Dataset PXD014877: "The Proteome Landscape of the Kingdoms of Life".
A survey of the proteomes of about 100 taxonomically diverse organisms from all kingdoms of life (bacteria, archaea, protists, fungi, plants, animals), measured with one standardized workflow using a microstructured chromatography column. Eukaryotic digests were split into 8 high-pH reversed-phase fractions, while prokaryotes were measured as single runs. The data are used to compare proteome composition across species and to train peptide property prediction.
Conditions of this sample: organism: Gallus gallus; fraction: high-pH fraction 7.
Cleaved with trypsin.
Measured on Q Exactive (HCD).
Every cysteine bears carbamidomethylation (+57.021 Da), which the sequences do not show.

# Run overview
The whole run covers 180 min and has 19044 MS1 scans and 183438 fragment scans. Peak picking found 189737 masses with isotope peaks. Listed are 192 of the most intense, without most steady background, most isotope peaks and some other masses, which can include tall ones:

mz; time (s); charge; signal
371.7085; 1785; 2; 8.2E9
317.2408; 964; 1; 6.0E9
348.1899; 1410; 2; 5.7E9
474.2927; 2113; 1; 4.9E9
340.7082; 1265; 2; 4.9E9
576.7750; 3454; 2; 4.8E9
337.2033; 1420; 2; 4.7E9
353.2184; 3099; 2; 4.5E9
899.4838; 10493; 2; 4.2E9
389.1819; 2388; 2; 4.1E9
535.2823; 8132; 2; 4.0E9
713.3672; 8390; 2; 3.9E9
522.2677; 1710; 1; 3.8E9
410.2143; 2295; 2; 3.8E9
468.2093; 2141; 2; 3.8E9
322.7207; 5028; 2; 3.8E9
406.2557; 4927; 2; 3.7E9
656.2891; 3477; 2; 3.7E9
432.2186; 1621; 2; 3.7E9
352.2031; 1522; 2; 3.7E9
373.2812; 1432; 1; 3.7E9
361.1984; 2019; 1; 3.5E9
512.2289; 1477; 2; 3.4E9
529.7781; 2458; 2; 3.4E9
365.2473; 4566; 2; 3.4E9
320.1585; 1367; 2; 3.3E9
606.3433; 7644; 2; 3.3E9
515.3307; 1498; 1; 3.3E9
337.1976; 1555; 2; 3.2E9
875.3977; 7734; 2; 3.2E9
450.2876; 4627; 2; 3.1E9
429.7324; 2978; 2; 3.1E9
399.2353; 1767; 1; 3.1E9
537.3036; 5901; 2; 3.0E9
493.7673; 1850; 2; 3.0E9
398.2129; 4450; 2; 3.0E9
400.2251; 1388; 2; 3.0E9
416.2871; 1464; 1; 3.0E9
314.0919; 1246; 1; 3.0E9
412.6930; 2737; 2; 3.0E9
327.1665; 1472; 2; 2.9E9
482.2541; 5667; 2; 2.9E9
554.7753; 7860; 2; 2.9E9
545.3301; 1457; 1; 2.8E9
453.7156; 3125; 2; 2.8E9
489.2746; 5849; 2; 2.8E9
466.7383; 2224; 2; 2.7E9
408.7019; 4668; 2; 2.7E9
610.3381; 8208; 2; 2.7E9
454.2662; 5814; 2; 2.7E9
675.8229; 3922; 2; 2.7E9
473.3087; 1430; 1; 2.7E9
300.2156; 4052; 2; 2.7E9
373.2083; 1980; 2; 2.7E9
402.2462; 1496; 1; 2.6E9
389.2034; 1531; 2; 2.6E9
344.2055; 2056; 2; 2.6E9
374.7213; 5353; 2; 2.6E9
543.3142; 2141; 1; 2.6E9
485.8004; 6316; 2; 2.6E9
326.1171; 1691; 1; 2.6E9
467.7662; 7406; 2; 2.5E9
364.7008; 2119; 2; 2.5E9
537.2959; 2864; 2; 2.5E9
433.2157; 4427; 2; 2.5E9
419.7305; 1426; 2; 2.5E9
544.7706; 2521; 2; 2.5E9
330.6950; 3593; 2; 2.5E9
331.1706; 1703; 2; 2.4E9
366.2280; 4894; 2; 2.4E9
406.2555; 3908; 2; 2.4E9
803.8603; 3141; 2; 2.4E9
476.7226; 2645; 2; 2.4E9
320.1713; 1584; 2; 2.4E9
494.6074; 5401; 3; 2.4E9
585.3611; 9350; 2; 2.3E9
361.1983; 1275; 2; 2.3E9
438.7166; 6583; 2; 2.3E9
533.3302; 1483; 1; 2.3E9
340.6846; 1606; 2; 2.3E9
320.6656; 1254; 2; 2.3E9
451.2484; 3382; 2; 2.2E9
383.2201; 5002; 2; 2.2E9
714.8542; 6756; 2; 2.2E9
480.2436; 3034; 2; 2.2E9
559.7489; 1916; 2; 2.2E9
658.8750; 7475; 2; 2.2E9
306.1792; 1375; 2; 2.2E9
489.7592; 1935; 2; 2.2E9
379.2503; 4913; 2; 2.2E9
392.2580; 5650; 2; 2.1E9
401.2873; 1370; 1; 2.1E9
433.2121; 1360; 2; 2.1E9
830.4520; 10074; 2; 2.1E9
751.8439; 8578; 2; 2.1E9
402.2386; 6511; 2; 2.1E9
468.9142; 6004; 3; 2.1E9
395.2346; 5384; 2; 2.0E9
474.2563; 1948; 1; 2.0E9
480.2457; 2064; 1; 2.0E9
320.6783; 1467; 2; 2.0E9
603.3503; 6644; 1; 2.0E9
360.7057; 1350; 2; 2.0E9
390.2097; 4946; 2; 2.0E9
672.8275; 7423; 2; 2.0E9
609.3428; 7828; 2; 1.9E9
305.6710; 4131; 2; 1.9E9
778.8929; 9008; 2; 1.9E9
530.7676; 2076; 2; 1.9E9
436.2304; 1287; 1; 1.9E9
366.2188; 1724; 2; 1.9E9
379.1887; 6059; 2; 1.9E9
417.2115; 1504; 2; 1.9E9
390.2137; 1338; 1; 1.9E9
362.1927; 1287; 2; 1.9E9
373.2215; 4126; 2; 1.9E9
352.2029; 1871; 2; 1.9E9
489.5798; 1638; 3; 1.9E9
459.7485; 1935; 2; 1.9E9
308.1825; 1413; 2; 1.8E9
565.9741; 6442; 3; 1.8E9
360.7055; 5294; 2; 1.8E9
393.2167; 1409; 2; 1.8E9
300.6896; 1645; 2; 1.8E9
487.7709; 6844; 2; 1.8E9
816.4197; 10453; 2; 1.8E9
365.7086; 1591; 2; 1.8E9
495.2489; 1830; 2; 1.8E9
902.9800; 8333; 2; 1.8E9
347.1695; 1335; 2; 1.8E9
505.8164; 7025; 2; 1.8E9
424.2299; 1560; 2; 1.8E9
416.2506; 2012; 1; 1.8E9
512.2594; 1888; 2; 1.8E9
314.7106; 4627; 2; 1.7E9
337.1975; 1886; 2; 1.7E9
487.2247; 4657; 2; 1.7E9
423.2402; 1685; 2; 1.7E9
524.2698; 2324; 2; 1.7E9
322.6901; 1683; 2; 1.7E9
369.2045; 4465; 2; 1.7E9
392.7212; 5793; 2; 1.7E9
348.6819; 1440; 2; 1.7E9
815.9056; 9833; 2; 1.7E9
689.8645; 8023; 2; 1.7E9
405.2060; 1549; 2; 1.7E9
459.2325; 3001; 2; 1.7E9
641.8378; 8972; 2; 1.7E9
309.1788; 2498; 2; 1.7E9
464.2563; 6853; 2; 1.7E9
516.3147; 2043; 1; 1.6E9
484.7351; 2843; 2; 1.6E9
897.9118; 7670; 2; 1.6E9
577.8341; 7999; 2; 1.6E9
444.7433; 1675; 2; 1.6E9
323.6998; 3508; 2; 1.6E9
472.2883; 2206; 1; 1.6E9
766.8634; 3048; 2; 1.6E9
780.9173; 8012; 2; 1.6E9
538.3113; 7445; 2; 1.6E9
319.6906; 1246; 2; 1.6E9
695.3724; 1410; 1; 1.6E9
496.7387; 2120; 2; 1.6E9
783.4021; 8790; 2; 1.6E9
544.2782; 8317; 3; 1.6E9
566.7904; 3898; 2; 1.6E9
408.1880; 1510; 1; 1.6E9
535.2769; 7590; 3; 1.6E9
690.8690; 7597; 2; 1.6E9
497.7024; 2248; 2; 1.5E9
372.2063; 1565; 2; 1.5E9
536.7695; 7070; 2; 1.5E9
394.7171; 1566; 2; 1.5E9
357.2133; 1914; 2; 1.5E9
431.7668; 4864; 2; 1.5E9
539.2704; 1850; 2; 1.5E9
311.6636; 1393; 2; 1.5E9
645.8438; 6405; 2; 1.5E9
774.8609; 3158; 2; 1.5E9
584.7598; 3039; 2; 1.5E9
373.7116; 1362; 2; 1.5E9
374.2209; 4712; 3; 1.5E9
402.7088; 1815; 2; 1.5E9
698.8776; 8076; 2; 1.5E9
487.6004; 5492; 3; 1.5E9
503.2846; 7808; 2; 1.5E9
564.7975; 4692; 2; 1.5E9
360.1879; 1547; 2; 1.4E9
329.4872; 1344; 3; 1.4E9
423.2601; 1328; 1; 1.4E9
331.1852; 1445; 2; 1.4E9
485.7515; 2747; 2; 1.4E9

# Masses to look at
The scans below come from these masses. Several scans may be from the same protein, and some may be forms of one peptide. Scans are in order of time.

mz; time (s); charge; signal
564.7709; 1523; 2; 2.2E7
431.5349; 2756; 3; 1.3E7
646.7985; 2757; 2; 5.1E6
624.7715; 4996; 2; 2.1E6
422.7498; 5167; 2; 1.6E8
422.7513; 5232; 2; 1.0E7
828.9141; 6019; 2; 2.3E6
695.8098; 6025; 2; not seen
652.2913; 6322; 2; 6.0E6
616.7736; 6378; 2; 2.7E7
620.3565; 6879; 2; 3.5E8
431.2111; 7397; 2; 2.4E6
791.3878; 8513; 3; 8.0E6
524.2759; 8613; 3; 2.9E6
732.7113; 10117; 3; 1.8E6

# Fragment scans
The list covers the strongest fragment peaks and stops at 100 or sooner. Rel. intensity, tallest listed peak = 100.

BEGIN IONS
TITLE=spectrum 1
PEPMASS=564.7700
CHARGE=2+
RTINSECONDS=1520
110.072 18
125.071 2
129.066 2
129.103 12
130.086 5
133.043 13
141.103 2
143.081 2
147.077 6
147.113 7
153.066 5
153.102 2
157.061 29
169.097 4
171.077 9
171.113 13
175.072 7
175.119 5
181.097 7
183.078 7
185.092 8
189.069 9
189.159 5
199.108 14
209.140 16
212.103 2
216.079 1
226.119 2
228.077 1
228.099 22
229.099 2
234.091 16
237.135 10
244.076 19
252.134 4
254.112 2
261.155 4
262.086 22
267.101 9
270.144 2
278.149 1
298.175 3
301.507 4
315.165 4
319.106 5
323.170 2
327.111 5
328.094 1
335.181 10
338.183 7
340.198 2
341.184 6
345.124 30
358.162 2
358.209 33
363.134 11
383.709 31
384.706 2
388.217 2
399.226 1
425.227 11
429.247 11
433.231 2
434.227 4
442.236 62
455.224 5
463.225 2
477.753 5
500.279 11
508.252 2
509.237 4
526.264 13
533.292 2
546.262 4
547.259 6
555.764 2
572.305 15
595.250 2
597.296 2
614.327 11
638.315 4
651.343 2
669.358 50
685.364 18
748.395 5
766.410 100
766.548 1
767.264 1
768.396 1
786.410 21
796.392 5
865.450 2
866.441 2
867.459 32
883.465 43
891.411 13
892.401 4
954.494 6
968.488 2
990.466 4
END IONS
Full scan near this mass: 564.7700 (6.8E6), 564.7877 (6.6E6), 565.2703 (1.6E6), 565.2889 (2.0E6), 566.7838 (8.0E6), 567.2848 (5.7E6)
Peptide: CTTPPPSSGPK
Chance of being right: 99%
What each peak is: {"y_1-H2O": 129.103, "y_1-NH3": 130.086, "a_1": 133.043, "y_1": 147.113, "a_2": 234.091, "b_2-H2O": 244.076, "b_2": 262.086, "y_7++": 335.181, "b_3-H2O": 345.124, "b_3": 363.134, "y_8++": 383.709, "y_4": 388.217, "y_9-H2O++": 425.227, "precursor-H2O++": 555.764, "y_6": 572.305, "y_7-H2O": 651.343, "y_7": 669.358, "y_8-H2O": 748.395, "y_8": 766.410, "y_9": 867.459}

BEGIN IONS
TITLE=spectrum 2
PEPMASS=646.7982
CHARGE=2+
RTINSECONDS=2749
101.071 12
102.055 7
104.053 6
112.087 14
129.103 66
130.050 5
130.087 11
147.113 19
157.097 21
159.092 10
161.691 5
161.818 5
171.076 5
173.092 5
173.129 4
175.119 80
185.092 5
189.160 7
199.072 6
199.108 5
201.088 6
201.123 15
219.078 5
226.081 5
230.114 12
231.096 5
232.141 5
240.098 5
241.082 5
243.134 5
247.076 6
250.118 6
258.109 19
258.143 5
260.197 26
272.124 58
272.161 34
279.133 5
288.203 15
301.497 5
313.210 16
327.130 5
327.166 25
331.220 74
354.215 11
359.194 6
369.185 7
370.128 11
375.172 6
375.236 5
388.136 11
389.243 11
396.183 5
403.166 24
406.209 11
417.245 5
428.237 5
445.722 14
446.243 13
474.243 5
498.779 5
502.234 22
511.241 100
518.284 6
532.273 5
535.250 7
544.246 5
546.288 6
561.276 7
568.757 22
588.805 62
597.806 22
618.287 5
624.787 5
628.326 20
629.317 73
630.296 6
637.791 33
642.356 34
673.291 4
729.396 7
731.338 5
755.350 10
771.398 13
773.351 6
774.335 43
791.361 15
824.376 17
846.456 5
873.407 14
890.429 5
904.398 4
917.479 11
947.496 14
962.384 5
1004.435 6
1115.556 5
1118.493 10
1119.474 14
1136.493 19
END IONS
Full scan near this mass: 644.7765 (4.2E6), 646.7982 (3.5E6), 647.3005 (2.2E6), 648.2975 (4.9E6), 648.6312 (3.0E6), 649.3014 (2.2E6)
Peptide: GVDMVTEDDRR
Chance of being right: 99%
What each peak is: {"imm E": 102.055, "imm M": 104.053, "imm R-NH3": 112.087, "a_2": 129.103, "b_2": 157.097, "VT-CO internal": 173.129, "y_1": 175.119, "VT internal": 201.123, "DM-CO internal": 219.078, "TE internal": 231.096, "DM internal": 247.076, "b_3": 272.124, "y_2-H2O": 313.210, "y_2": 331.220, "a_4": 375.172, "y_6++": 396.183, "b_4": 403.166, "y_3-H2O": 428.237, "y_7++": 445.722, "y_3": 446.243, "b_5": 502.234, "y_8++": 511.241, "y_4-NH3": 544.246, "y_4": 561.276, "y_9++": 568.757, "y_10++": 618.287, "precursor-H2O++": 637.791, "y_5-NH3": 673.291, "y_6-H2O": 773.351, "y_6-NH3": 774.335, "y_6": 791.361, "y_7-NH3": 873.407, "y_7": 890.429, "b_9": 962.384, "y_8-NH3": 1004.435, "b_10": 1118.493, "y_9-NH3": 1119.474, "y_9": 1136.493}

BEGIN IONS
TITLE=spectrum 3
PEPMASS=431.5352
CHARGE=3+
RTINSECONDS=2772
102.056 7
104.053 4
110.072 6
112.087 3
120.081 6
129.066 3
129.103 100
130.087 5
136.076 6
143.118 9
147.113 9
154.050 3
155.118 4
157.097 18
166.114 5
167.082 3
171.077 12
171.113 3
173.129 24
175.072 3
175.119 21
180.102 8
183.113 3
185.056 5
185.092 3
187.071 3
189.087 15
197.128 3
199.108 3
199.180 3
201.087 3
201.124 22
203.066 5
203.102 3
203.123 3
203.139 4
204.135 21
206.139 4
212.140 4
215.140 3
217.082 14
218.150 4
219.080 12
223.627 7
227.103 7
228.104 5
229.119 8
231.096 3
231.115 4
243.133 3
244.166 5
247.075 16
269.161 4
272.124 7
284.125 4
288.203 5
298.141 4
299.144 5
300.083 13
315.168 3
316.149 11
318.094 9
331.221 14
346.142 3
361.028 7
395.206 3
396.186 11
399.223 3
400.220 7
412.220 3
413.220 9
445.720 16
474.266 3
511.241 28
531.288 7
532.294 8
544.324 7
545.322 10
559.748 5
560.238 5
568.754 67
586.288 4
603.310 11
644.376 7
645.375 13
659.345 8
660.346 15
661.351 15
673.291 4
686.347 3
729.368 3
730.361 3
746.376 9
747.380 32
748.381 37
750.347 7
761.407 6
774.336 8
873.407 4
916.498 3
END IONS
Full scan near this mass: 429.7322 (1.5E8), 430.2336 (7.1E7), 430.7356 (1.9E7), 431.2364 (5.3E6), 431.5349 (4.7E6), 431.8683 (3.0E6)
The same neutral mass as scan 2, in a different charge state and at about the same time. The peaks in common include scan 2's b_2, b_3, y_1, y_2, y_6++, y_7++, y_8++ and y_9++.
Peptide: GVDMVTEDDRR
Chance of being right: 99%
What each peak is: {"imm E": 102.056, "imm M": 104.053, "imm R-NH3": 112.087, "a_2": 129.103, "b_2": 157.097, "y_2++": 166.114, "y_1": 175.119, "y_3++": 223.627, "b_3": 272.124, "y_2": 331.221, "VDM internal": 346.142, "y_6++": 396.186, "y_7++": 445.720, "y_8++": 511.241, "b_10++": 559.748, "y_9-NH3++": 560.238, "y_9++": 568.754, "y_5-NH3": 673.291, "y_6-NH3": 774.336, "y_7-NH3": 873.407}

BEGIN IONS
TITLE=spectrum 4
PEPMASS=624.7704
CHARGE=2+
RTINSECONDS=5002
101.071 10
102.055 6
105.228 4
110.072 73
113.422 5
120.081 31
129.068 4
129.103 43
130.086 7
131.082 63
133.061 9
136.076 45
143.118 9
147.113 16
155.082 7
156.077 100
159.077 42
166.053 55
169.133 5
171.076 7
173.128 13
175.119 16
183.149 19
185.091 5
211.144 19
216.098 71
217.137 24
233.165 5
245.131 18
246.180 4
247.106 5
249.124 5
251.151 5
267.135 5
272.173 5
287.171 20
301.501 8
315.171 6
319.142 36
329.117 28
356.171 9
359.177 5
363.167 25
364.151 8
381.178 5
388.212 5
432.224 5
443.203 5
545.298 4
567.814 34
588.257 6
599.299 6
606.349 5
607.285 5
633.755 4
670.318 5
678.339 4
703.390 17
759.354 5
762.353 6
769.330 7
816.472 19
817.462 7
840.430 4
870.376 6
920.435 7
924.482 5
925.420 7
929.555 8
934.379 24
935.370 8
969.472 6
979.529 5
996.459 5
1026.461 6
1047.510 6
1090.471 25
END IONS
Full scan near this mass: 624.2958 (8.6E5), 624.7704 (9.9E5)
Peptide: SAGVAFHSYYM(ox)
Chance of being right: 99%
What each peak is: {"AG-CO internal": 101.071, "y_1-CH4SO": 102.055, "imm H": 110.072, "imm F": 120.081, "AG internal": 129.068, "a_2": 131.082, "imm Y": 136.076, "b_2": 159.077, "y_1": 166.053, "b_3": 216.098, "a_4": 287.171, "b_4": 315.171, "y_2": 329.117, "AFH internal": 356.171, "AFHS internal": 443.203, "y_7-CH4SO": 870.376, "b_9": 920.435, "y_7": 934.379, "y_9": 1090.471}

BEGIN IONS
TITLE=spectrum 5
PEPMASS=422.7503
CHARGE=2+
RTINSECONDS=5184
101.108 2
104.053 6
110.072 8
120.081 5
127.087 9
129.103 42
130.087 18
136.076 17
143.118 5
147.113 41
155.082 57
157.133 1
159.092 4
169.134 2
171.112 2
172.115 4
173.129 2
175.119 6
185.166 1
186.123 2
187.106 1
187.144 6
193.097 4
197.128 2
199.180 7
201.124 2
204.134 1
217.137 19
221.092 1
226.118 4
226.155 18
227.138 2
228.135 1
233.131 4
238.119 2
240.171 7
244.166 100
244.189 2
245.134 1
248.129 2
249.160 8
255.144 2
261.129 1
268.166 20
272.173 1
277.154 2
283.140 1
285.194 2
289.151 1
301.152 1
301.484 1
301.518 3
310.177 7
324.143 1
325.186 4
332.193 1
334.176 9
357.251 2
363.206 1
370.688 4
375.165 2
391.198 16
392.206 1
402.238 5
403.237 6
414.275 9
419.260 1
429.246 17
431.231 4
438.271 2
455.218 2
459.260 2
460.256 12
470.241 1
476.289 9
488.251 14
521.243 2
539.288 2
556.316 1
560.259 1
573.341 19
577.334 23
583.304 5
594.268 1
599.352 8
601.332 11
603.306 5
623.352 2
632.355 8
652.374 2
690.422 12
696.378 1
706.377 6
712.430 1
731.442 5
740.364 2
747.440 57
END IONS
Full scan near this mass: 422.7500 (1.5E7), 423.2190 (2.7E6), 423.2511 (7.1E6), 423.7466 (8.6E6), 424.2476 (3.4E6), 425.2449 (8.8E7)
Peptide: PGIYGLPK
Chance of being right: 99%
What each peak is: {"imm K": 101.108, "a_2": 127.087, "y_1-H2O": 129.103, "y_1-NH3": 130.087, "imm Y": 136.076, "GI-CO internal": 143.118, "y_1": 147.113, "b_2": 155.082, "GI internal": 171.112, "YG-CO internal": 193.097, "YG internal": 221.092, "y_2-H2O": 226.155, "y_2-NH3": 227.138, "a_3": 240.171, "y_2": 244.166, "IY-CO internal": 249.160, "b_3": 268.166, "IY internal": 277.154, "GIY internal": 334.176, "y_3": 357.251, "GIYG internal": 391.198, "a_4": 403.237, "y_4": 414.275, "b_4": 431.231, "a_5": 460.256, "b_5-H2O": 470.241, "b_5": 488.251, "a_6": 573.341, "y_5": 577.334, "b_6": 601.332, "y_6": 690.422, "y_7": 747.440}

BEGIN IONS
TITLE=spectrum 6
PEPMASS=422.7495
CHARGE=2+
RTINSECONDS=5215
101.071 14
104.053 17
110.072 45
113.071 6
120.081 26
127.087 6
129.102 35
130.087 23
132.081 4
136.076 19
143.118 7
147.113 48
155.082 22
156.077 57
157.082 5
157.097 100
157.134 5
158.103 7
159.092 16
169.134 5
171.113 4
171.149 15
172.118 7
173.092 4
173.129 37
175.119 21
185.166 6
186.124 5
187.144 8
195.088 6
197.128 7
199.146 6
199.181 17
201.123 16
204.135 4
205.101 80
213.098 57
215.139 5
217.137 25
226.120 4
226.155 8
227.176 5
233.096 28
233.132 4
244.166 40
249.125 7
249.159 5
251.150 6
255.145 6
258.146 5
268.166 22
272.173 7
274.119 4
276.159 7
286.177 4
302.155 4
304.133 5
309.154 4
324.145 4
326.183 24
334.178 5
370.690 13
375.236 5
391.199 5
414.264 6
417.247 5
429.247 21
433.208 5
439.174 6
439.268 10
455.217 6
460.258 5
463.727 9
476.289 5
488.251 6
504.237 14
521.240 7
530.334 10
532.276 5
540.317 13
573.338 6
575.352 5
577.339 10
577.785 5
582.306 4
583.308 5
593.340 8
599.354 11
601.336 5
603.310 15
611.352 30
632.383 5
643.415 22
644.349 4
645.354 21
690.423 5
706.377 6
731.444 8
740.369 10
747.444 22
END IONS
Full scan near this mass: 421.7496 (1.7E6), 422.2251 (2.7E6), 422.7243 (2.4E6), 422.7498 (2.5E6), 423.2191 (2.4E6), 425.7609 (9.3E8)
The same precursor as scan 5. Recurring here: that scan's b_3, b_5, b_6, y_1, y_2, y_5, y_6 and y_7.
Peptide: PGIYGLPK
Chance of being right: 99%
What each peak is: {"a_2": 127.087, "y_1-H2O": 129.102, "y_1-NH3": 130.087, "imm Y": 136.076, "y_1": 147.113, "b_2": 155.082, "y_2-H2O": 226.155, "y_2": 244.166, "b_3": 268.166, "a_5": 460.258, "b_5": 488.251, "a_6": 573.338, "y_5": 577.339, "b_6": 601.336, "y_6": 690.423, "y_7": 747.444}

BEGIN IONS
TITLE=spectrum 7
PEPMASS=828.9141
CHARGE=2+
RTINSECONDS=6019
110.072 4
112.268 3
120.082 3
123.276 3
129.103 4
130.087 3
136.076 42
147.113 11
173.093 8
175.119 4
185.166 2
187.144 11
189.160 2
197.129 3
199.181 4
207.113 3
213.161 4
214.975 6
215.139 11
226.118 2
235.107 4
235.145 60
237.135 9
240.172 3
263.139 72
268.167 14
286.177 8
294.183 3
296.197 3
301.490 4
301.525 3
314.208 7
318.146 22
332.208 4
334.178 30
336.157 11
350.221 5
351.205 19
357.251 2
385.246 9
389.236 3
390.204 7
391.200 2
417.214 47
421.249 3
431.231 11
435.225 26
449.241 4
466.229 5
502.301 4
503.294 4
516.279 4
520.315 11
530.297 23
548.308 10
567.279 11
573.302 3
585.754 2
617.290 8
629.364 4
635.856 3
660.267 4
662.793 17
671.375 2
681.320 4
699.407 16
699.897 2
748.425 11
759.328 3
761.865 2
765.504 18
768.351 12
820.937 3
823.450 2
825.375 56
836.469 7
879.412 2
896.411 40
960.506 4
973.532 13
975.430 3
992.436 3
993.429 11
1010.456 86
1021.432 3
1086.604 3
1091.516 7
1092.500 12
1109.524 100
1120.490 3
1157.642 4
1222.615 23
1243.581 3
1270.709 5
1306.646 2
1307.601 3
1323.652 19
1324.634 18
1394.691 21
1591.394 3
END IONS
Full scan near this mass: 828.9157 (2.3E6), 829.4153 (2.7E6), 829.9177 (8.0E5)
Peptide: VYATIVNAGSNTDGFK
Chance of being right: 99%
What each peak is: {"imm F": 120.082, "y_1-H2O": 129.103, "y_1-NH3": 130.087, "imm Y": 136.076, "y_1": 147.113, "AT internal": 173.093, "IV-CO internal": 185.166, "TI-CO internal": 187.144, "TI-H2O internal": 197.129, "YA-CO internal": 207.113, "IV internal": 213.161, "TI internal": 215.139, "YA internal": 235.107, "a_2": 235.145, "b_2": 263.139, "ATI-H2O internal": 268.167, "ATI internal": 286.177, "y_2": 294.183, "TIV-H2O internal": 296.197, "TIV internal": 314.208, "YAT-H2O internal": 318.146, "b_3": 334.178, "YAT internal": 336.157, "y_3": 351.205, "ATIV internal": 385.246, "b_4-H2O": 417.214, "b_4": 435.225, "YATI internal": 449.241, "y_4": 466.229, "a_5": 520.315, "b_5-H2O": 530.297, "b_5": 548.308, "y_5": 567.279, "b_6-H2O": 629.364, "y_6": 681.320, "y_7": 768.351, "y_8": 825.375, "y_9": 896.411, "y_10-H2O": 992.436, "y_10-NH3": 993.429, "y_10": 1010.456, "y_11-H2O": 1091.516, "y_11-NH3": 1092.500, "y_11": 1109.524, "y_12": 1222.615, "y_13": 1323.652, "y_14": 1394.691}

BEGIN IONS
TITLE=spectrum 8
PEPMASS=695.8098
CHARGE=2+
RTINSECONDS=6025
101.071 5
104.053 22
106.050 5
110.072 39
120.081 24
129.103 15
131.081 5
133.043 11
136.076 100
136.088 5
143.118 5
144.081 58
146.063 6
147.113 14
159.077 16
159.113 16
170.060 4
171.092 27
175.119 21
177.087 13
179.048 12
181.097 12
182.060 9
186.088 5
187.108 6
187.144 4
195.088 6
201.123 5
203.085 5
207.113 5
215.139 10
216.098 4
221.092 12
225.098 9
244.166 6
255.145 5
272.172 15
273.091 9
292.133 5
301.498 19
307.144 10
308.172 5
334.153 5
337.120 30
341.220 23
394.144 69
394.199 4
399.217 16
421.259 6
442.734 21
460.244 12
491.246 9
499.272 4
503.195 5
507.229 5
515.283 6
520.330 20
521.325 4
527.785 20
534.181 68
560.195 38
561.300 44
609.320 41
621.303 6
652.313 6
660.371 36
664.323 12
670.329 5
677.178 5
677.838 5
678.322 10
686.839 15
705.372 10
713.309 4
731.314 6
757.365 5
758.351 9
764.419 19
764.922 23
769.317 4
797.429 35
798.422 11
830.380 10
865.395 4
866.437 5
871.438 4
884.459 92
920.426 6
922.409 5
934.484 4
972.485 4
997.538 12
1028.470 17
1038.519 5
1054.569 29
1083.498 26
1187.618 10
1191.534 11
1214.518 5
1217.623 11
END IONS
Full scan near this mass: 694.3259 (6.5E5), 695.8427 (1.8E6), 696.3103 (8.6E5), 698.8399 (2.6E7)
Compared with scan 4, the neutral mass is about 142.08 Da heavier. Recurring here: scan 4's b_2, b_3 and b_9.
Peptide: SAGVAFHSYYMAS
Chance of being right: 75%
What each peak is: {"imm M": 104.053, "y_1": 106.050, "imm H": 110.072, "imm F": 120.081, "a_2": 131.081, "imm Y": 136.076, "b_2": 159.077, "y_2": 177.087, "b_3": 216.098, "b_7-H2O": 652.313, "b_7": 670.329, "b_8": 757.365, "b_9": 920.426, "b_10": 1083.498, "b_11": 1214.518}

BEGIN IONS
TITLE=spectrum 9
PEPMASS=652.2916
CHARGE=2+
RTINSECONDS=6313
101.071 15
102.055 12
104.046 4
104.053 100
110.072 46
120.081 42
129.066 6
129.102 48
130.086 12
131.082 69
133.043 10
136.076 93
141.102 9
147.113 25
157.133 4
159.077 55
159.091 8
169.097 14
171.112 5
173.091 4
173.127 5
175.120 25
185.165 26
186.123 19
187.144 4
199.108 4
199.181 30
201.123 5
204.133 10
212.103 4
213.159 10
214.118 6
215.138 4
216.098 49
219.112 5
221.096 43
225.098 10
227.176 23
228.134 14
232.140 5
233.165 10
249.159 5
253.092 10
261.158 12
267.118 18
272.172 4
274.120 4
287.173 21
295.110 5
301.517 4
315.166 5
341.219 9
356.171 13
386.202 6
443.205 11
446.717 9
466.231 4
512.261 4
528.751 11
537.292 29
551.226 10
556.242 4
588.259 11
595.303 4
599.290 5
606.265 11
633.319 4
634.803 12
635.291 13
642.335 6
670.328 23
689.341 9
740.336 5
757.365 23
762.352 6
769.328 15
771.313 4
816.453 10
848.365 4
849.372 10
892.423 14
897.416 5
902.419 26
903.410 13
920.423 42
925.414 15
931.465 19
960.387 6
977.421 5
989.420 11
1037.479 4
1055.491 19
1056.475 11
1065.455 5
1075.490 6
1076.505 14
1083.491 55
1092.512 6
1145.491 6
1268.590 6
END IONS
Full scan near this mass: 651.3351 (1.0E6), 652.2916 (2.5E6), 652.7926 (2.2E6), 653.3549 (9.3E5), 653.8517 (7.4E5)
Against scan 4, this peptide measures about 55.04 Da heavier. The peaks in common include that scan's b_2, b_3, b_4 and b_9. Shifted by that mass: that scan's y_1 to 221.096 (y_2 here), y_7 to 989.420 (y_8 here).
Peptide: SAGVAFHSYYMA
Chance of being right: 99%
What each peak is: {"AG-CO internal": 101.071, "imm M": 104.053, "imm H": 110.072, "imm F": 120.081, "AG internal": 129.066, "a_2": 131.082, "imm Y": 136.076, "b_2": 159.077, "VA internal": 171.112, "b_3": 216.098, "AF internal": 219.112, "y_2": 221.096, "HS internal": 225.098, "AGV internal": 228.134, "YM-CO internal": 267.118, "a_4": 287.173, "YM internal": 295.110, "b_4": 315.166, "AFH internal": 356.171, "b_5": 386.202, "AFHS internal": 443.205, "HSYY internal": 551.226, "a_7": 642.335, "b_7": 670.328, "b_8": 757.365, "y_6": 771.313, "b_9-H2O": 902.419, "b_9": 920.423, "y_8": 989.420, "a_10": 1055.491, "b_10": 1083.491}

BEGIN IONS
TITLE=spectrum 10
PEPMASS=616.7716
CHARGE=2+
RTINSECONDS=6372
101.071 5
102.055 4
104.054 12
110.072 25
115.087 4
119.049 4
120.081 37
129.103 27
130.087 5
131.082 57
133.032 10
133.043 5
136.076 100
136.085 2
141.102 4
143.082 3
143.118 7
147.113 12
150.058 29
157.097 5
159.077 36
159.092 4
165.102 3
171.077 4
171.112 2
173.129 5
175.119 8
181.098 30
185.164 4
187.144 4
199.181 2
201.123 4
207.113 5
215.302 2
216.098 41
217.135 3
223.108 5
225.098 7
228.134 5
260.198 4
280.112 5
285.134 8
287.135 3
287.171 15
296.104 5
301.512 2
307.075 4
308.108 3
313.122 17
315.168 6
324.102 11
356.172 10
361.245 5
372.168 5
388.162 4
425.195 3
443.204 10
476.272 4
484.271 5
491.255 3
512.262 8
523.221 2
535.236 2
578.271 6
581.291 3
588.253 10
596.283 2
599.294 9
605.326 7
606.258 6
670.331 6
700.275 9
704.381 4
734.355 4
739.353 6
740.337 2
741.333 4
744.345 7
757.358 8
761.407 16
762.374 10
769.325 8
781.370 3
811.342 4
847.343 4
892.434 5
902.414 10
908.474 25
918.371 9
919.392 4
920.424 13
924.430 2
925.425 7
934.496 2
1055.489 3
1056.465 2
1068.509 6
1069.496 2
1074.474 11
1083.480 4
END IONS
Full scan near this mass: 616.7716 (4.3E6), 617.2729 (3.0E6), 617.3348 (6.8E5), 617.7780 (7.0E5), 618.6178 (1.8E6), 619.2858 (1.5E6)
Compared with scan 4, this peptide measures about 16.00 Da lighter. Shared peaks include scan 4's b_2, b_3, b_4 and b_9. Shifted by that mass: that scan's y_1 to 150.058, y_2 to 313.122, y_7 to 918.371, y_9 to 1074.474.
Peptide: SAGVAFHSYYM
Chance of being right: 99%
What each peak is: {"imm M": 104.054, "imm H": 110.072, "imm F": 120.081, "GV-CO internal": 129.103, "a_2": 131.082, "imm Y": 136.076, "VA-CO internal": 143.118, "y_1": 150.058, "GV internal": 157.097, "b_2": 159.077, "VA internal": 171.112, "b_3": 216.098, "HS internal": 225.098, "AGV internal": 228.134, "FH internal": 285.134, "a_4": 287.171, "y_2": 313.122, "b_4": 315.168, "AFH internal": 356.172, "FHS internal": 372.168, "HSY internal": 388.162, "AFHS internal": 443.204, "b_7": 670.331, "y_5": 700.275, "b_8-H2O": 739.353, "b_8": 757.358, "y_6": 847.343, "a_9": 892.434, "b_9-H2O": 902.414, "y_7": 918.371, "b_9": 920.424, "a_10": 1055.489, "y_9-H2O": 1056.465, "y_9": 1074.474, "b_10": 1083.480}

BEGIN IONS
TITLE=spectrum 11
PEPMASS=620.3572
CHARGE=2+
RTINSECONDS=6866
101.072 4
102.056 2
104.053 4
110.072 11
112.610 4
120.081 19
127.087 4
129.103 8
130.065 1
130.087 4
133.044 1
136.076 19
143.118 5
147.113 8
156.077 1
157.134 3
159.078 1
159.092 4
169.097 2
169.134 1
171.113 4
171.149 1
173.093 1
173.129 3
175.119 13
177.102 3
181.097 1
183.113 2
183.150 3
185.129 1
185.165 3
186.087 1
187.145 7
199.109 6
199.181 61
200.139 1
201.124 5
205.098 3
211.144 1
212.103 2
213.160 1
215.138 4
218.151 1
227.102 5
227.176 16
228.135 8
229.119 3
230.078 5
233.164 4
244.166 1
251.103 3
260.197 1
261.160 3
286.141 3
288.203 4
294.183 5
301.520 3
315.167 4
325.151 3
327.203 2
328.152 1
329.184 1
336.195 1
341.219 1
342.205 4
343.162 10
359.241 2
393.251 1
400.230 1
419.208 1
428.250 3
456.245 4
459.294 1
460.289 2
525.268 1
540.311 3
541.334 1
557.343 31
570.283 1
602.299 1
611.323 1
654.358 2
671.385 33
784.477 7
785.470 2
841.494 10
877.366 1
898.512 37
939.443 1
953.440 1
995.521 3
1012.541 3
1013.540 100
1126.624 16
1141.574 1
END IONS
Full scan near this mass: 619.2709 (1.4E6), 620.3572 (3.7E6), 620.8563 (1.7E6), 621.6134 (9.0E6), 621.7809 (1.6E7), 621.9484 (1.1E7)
Peptide: ILDGGINPTALR
Chance of being right: 99%
What each peak is: {"GI-CO internal": 143.118, "AL-CO internal": 157.134, "GI internal": 171.113, "TA internal": 173.093, "y_1": 175.119, "PT-H2O internal": 181.097, "AL internal": 185.129, "PT internal": 199.109, "a_2": 199.181, "IN-CO internal": 200.139, "LD-CO internal": 201.124, "NP internal": 212.103, "b_2": 227.176, "IN internal": 228.135, "LD internal": 229.119, "DGG internal": 230.078, "LDG internal": 286.141, "y_2": 288.203, "y_6++": 336.195, "b_3": 342.205, "LDGG internal": 343.162, "y_3": 359.241, "a_5": 428.250, "b_5": 456.245, "y_4": 460.289, "y_5-NH3": 540.311, "y_5": 557.343, "y_6-NH3": 654.358, "y_6": 671.385, "y_7": 784.477, "y_8": 841.494, "y_9": 898.512, "y_10-H2O": 995.521, "y_10": 1013.540, "y_11": 1126.624}

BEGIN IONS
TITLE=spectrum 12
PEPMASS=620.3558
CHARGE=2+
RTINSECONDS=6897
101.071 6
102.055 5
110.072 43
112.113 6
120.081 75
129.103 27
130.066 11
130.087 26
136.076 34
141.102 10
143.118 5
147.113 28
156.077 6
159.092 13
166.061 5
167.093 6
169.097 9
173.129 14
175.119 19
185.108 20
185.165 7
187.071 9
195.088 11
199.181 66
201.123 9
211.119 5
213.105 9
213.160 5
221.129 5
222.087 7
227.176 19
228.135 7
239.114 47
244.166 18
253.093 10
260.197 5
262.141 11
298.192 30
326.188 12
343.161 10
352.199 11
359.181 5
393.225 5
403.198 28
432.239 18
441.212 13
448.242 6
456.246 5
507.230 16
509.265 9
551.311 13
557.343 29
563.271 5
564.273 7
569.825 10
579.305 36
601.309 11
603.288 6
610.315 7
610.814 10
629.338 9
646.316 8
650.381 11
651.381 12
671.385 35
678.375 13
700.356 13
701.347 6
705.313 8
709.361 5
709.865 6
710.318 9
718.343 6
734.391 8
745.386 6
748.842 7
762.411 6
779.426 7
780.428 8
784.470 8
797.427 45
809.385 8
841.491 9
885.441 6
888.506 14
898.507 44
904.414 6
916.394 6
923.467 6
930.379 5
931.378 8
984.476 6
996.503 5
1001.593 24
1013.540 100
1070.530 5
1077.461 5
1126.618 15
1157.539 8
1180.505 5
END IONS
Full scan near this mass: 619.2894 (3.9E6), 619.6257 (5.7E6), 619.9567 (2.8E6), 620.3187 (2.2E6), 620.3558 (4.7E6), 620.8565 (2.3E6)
Same precursor as scan 11. Shared peaks include that scan's y_1, y_5, y_6, y_7, y_8, y_9, y_10 and y_11.
Peptide: ILDGGINPTALR
Chance of being right: 99%
What each peak is: {"y_1": 175.119, "a_2": 199.181, "b_2": 227.176, "GGI internal": 228.135, "LDGG internal": 343.161, "b_5": 456.246, "y_5": 557.343, "y_6": 671.385, "b_8-H2O": 762.411, "b_8": 780.428, "y_7": 784.470, "y_8": 841.491, "y_9": 898.507, "y_10": 1013.540, "y_11": 1126.618}

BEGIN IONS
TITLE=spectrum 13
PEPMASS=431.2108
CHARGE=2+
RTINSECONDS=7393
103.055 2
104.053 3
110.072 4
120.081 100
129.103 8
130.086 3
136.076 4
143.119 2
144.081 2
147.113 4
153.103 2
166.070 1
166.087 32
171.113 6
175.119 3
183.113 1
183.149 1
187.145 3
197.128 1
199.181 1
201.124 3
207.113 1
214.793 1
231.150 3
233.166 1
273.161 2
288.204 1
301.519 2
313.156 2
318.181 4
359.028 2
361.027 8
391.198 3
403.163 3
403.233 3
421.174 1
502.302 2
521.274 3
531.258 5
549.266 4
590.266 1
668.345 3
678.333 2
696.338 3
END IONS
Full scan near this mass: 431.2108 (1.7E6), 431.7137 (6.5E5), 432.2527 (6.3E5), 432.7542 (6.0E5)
Peptide: KFDASFF
Chance of being right: 70%
What each peak is: {"imm F": 120.081, "y_1": 166.087, "y_2": 313.156, "b_3": 391.198, "FDAS internal": 421.174, "a_5": 521.274, "b_5-H2O": 531.258, "b_5": 549.266, "a_6": 668.345, "b_6-H2O": 678.333, "b_6": 696.338}

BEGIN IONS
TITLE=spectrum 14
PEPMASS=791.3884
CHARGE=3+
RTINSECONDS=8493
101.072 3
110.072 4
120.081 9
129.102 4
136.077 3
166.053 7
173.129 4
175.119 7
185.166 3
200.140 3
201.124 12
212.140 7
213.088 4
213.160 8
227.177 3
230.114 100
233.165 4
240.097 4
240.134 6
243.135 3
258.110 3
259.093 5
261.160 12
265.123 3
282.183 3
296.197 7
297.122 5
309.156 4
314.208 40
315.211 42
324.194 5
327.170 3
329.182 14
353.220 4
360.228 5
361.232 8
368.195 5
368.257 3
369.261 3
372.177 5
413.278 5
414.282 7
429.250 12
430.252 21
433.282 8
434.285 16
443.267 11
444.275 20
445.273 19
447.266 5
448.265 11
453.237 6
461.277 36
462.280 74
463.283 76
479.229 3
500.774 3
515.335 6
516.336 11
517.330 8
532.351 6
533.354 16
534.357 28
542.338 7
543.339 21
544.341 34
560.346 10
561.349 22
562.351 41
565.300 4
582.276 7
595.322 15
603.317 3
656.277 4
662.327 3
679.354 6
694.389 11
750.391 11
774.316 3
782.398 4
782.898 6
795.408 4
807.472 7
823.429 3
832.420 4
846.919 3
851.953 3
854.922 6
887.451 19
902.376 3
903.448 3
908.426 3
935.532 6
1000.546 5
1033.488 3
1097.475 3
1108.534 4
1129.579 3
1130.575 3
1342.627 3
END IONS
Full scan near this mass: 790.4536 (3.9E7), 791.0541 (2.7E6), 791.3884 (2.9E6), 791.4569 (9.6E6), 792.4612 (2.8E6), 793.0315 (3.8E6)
Peptide: EQGVTFPSGEM(ox)QQQLVGSLYR selected as M+2
Chance of being right: 60%
What each peak is: {"imm Q": 101.072, "imm F": 120.081, "imm Y": 136.077, "y_1": 175.119, "a_2": 230.114, "b_2-H2O": 240.097, "b_2": 258.110, "b_3-H2O": 297.122, "y_5": 595.322, "y_6": 694.389, "y_7": 807.472, "y_15++": 854.922, "y_8": 935.532}

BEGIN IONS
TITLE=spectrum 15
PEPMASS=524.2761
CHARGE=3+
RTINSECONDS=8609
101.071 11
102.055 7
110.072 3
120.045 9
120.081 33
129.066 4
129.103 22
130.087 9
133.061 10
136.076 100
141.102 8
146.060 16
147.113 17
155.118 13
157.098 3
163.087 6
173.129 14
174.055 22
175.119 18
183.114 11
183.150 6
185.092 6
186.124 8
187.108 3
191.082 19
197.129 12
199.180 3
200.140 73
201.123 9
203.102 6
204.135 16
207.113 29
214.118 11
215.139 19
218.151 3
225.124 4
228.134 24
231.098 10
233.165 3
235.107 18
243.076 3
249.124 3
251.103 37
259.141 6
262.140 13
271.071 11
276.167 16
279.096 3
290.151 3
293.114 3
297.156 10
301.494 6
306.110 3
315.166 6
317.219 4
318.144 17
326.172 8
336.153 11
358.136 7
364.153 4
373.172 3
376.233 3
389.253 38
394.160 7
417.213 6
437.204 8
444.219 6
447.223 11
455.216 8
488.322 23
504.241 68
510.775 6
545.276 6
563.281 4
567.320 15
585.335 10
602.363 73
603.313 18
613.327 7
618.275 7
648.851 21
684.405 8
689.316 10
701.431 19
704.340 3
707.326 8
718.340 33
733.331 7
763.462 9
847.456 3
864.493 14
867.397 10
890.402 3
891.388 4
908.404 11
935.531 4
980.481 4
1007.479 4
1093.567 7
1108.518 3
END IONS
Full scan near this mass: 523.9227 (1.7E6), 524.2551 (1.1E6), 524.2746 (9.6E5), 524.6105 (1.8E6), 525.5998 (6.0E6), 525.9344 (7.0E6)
Peptide: ELTEYAYVNVLTR
Chance of being right: 99%
What each peak is: {"a_1": 102.055, "imm Y": 136.076, "y_1": 175.119, "y_3-H2O++": 186.124, "a_2": 215.139, "b_2-H2O": 225.124, "y_2-NH3": 259.141, "y_2": 276.167, "b_3-H2O": 326.172, "EYA internal": 364.153, "y_3": 389.253, "TEY internal": 394.160, "b_4-H2O": 455.216, "y_4": 488.322, "y_5-NH3": 585.335, "y_5": 602.363, "b_5-H2O": 618.275, "y_6-NH3": 684.405, "b_6-H2O": 689.316, "y_6": 701.431, "b_6": 707.326, "y_7": 864.493, "y_8": 935.531}

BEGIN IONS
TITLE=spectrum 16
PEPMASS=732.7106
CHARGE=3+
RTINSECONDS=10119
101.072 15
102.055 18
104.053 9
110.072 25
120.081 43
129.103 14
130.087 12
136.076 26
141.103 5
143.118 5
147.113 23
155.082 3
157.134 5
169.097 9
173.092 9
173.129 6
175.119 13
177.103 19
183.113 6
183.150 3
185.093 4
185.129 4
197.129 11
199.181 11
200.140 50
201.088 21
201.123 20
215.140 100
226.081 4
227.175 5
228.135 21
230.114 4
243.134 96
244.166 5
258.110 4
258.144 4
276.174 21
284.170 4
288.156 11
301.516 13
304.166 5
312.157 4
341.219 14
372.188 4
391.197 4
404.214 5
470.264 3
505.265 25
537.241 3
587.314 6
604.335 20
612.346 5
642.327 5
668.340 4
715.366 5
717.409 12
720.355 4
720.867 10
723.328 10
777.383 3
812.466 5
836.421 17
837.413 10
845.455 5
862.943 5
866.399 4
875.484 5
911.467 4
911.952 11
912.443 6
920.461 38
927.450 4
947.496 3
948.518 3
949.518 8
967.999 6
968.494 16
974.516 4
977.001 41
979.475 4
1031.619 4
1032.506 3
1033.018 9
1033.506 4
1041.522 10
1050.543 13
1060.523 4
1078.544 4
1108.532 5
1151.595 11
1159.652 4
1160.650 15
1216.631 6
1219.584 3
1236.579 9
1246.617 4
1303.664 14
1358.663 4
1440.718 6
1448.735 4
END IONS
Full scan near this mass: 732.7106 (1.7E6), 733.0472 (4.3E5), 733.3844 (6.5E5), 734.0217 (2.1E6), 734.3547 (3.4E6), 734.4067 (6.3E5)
Peptide: LELN(deam)GNLHSELEQIVTQEK selected as M+1
Chance of being right: 85%
What each peak is: {"imm Q": 101.072, "imm E": 102.055, "imm H": 110.072, "y_1-H2O": 129.103, "y_1-NH3": 130.087, "y_1": 147.113, "VT-CO internal": 173.129, "VT-H2O internal": 183.113, "NL-CO internal": 200.140, "VT internal": 201.123, "a_2": 215.140, "NL internal": 228.135, "TQ internal": 230.114, "b_2": 243.134, "EQ internal": 258.110, "y_2-H2O": 258.144, "QIV internal": 341.219, "y_3": 404.214, "EQIV internal": 470.264, "y_4": 505.265, "y_5-NH3": 587.314, "y_5": 604.335, "y_6": 717.409, "y_12++": 720.867, "b_15-NH3++": 837.413, "y_15++": 862.943, "y_16-H2O++": 911.467, "y_16-NH3++": 911.952, "y_16++": 920.461, "y_17-H2O++": 967.999, "y_17-NH3++": 968.494, "y_8": 974.516, "y_17++": 977.001, "b_9": 979.475, "y_18-H2O++": 1032.506, "y_18-NH3++": 1033.018, "y_18++": 1041.522, "b_10": 1108.532, "y_10": 1216.631, "y_11": 1303.664, "y_12": 1440.718}

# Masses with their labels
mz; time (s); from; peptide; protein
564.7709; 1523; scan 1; CTTPPPSSGPK; PLG
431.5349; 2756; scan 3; GVDMVTEDDRR; FASN
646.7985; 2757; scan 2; GVDMVTEDDRR; FASN
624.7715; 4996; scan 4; SAGVAFHSYYM(ox); a variant or close relative of FASN
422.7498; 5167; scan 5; PGIYGLPK; FASN
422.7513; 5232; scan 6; PGIYGLPK; FASN
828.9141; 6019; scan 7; VYATIVNAGSNTDGFK; FASN
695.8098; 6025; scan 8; SAGVAFHSYYMAS (uncertain); a variant or close relative of FASN, if the peptide is right
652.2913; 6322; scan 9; SAGVAFHSYYMA; a variant or close relative of FASN
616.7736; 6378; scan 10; SAGVAFHSYYM; a variant or close relative of FASN
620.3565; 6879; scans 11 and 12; ILDGGINPTALR; FASN
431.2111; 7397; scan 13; KFDASFF (uncertain); FASN, if the peptide is right
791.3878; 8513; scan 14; EQGVTFPSGEM(ox)QQQLVGSLYR selected as M+2 (uncertain); FASN, if the peptide is right
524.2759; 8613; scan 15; ELTEYAYVNVLTR; a variant or close relative of FASN
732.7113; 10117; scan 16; LELN(deam)GNLHSELEQIVTQEK selected as M+1; a variant or close relative of FASN

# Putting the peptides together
- Scans 2, 3, 4, 5, 6, 7, 9, 10, 11, 12, 15 and 16: 8 peptides of Fatty acid synthase (FASN, P12276) or of its close relatives. Scans 8, 13 and 14 may belong here too.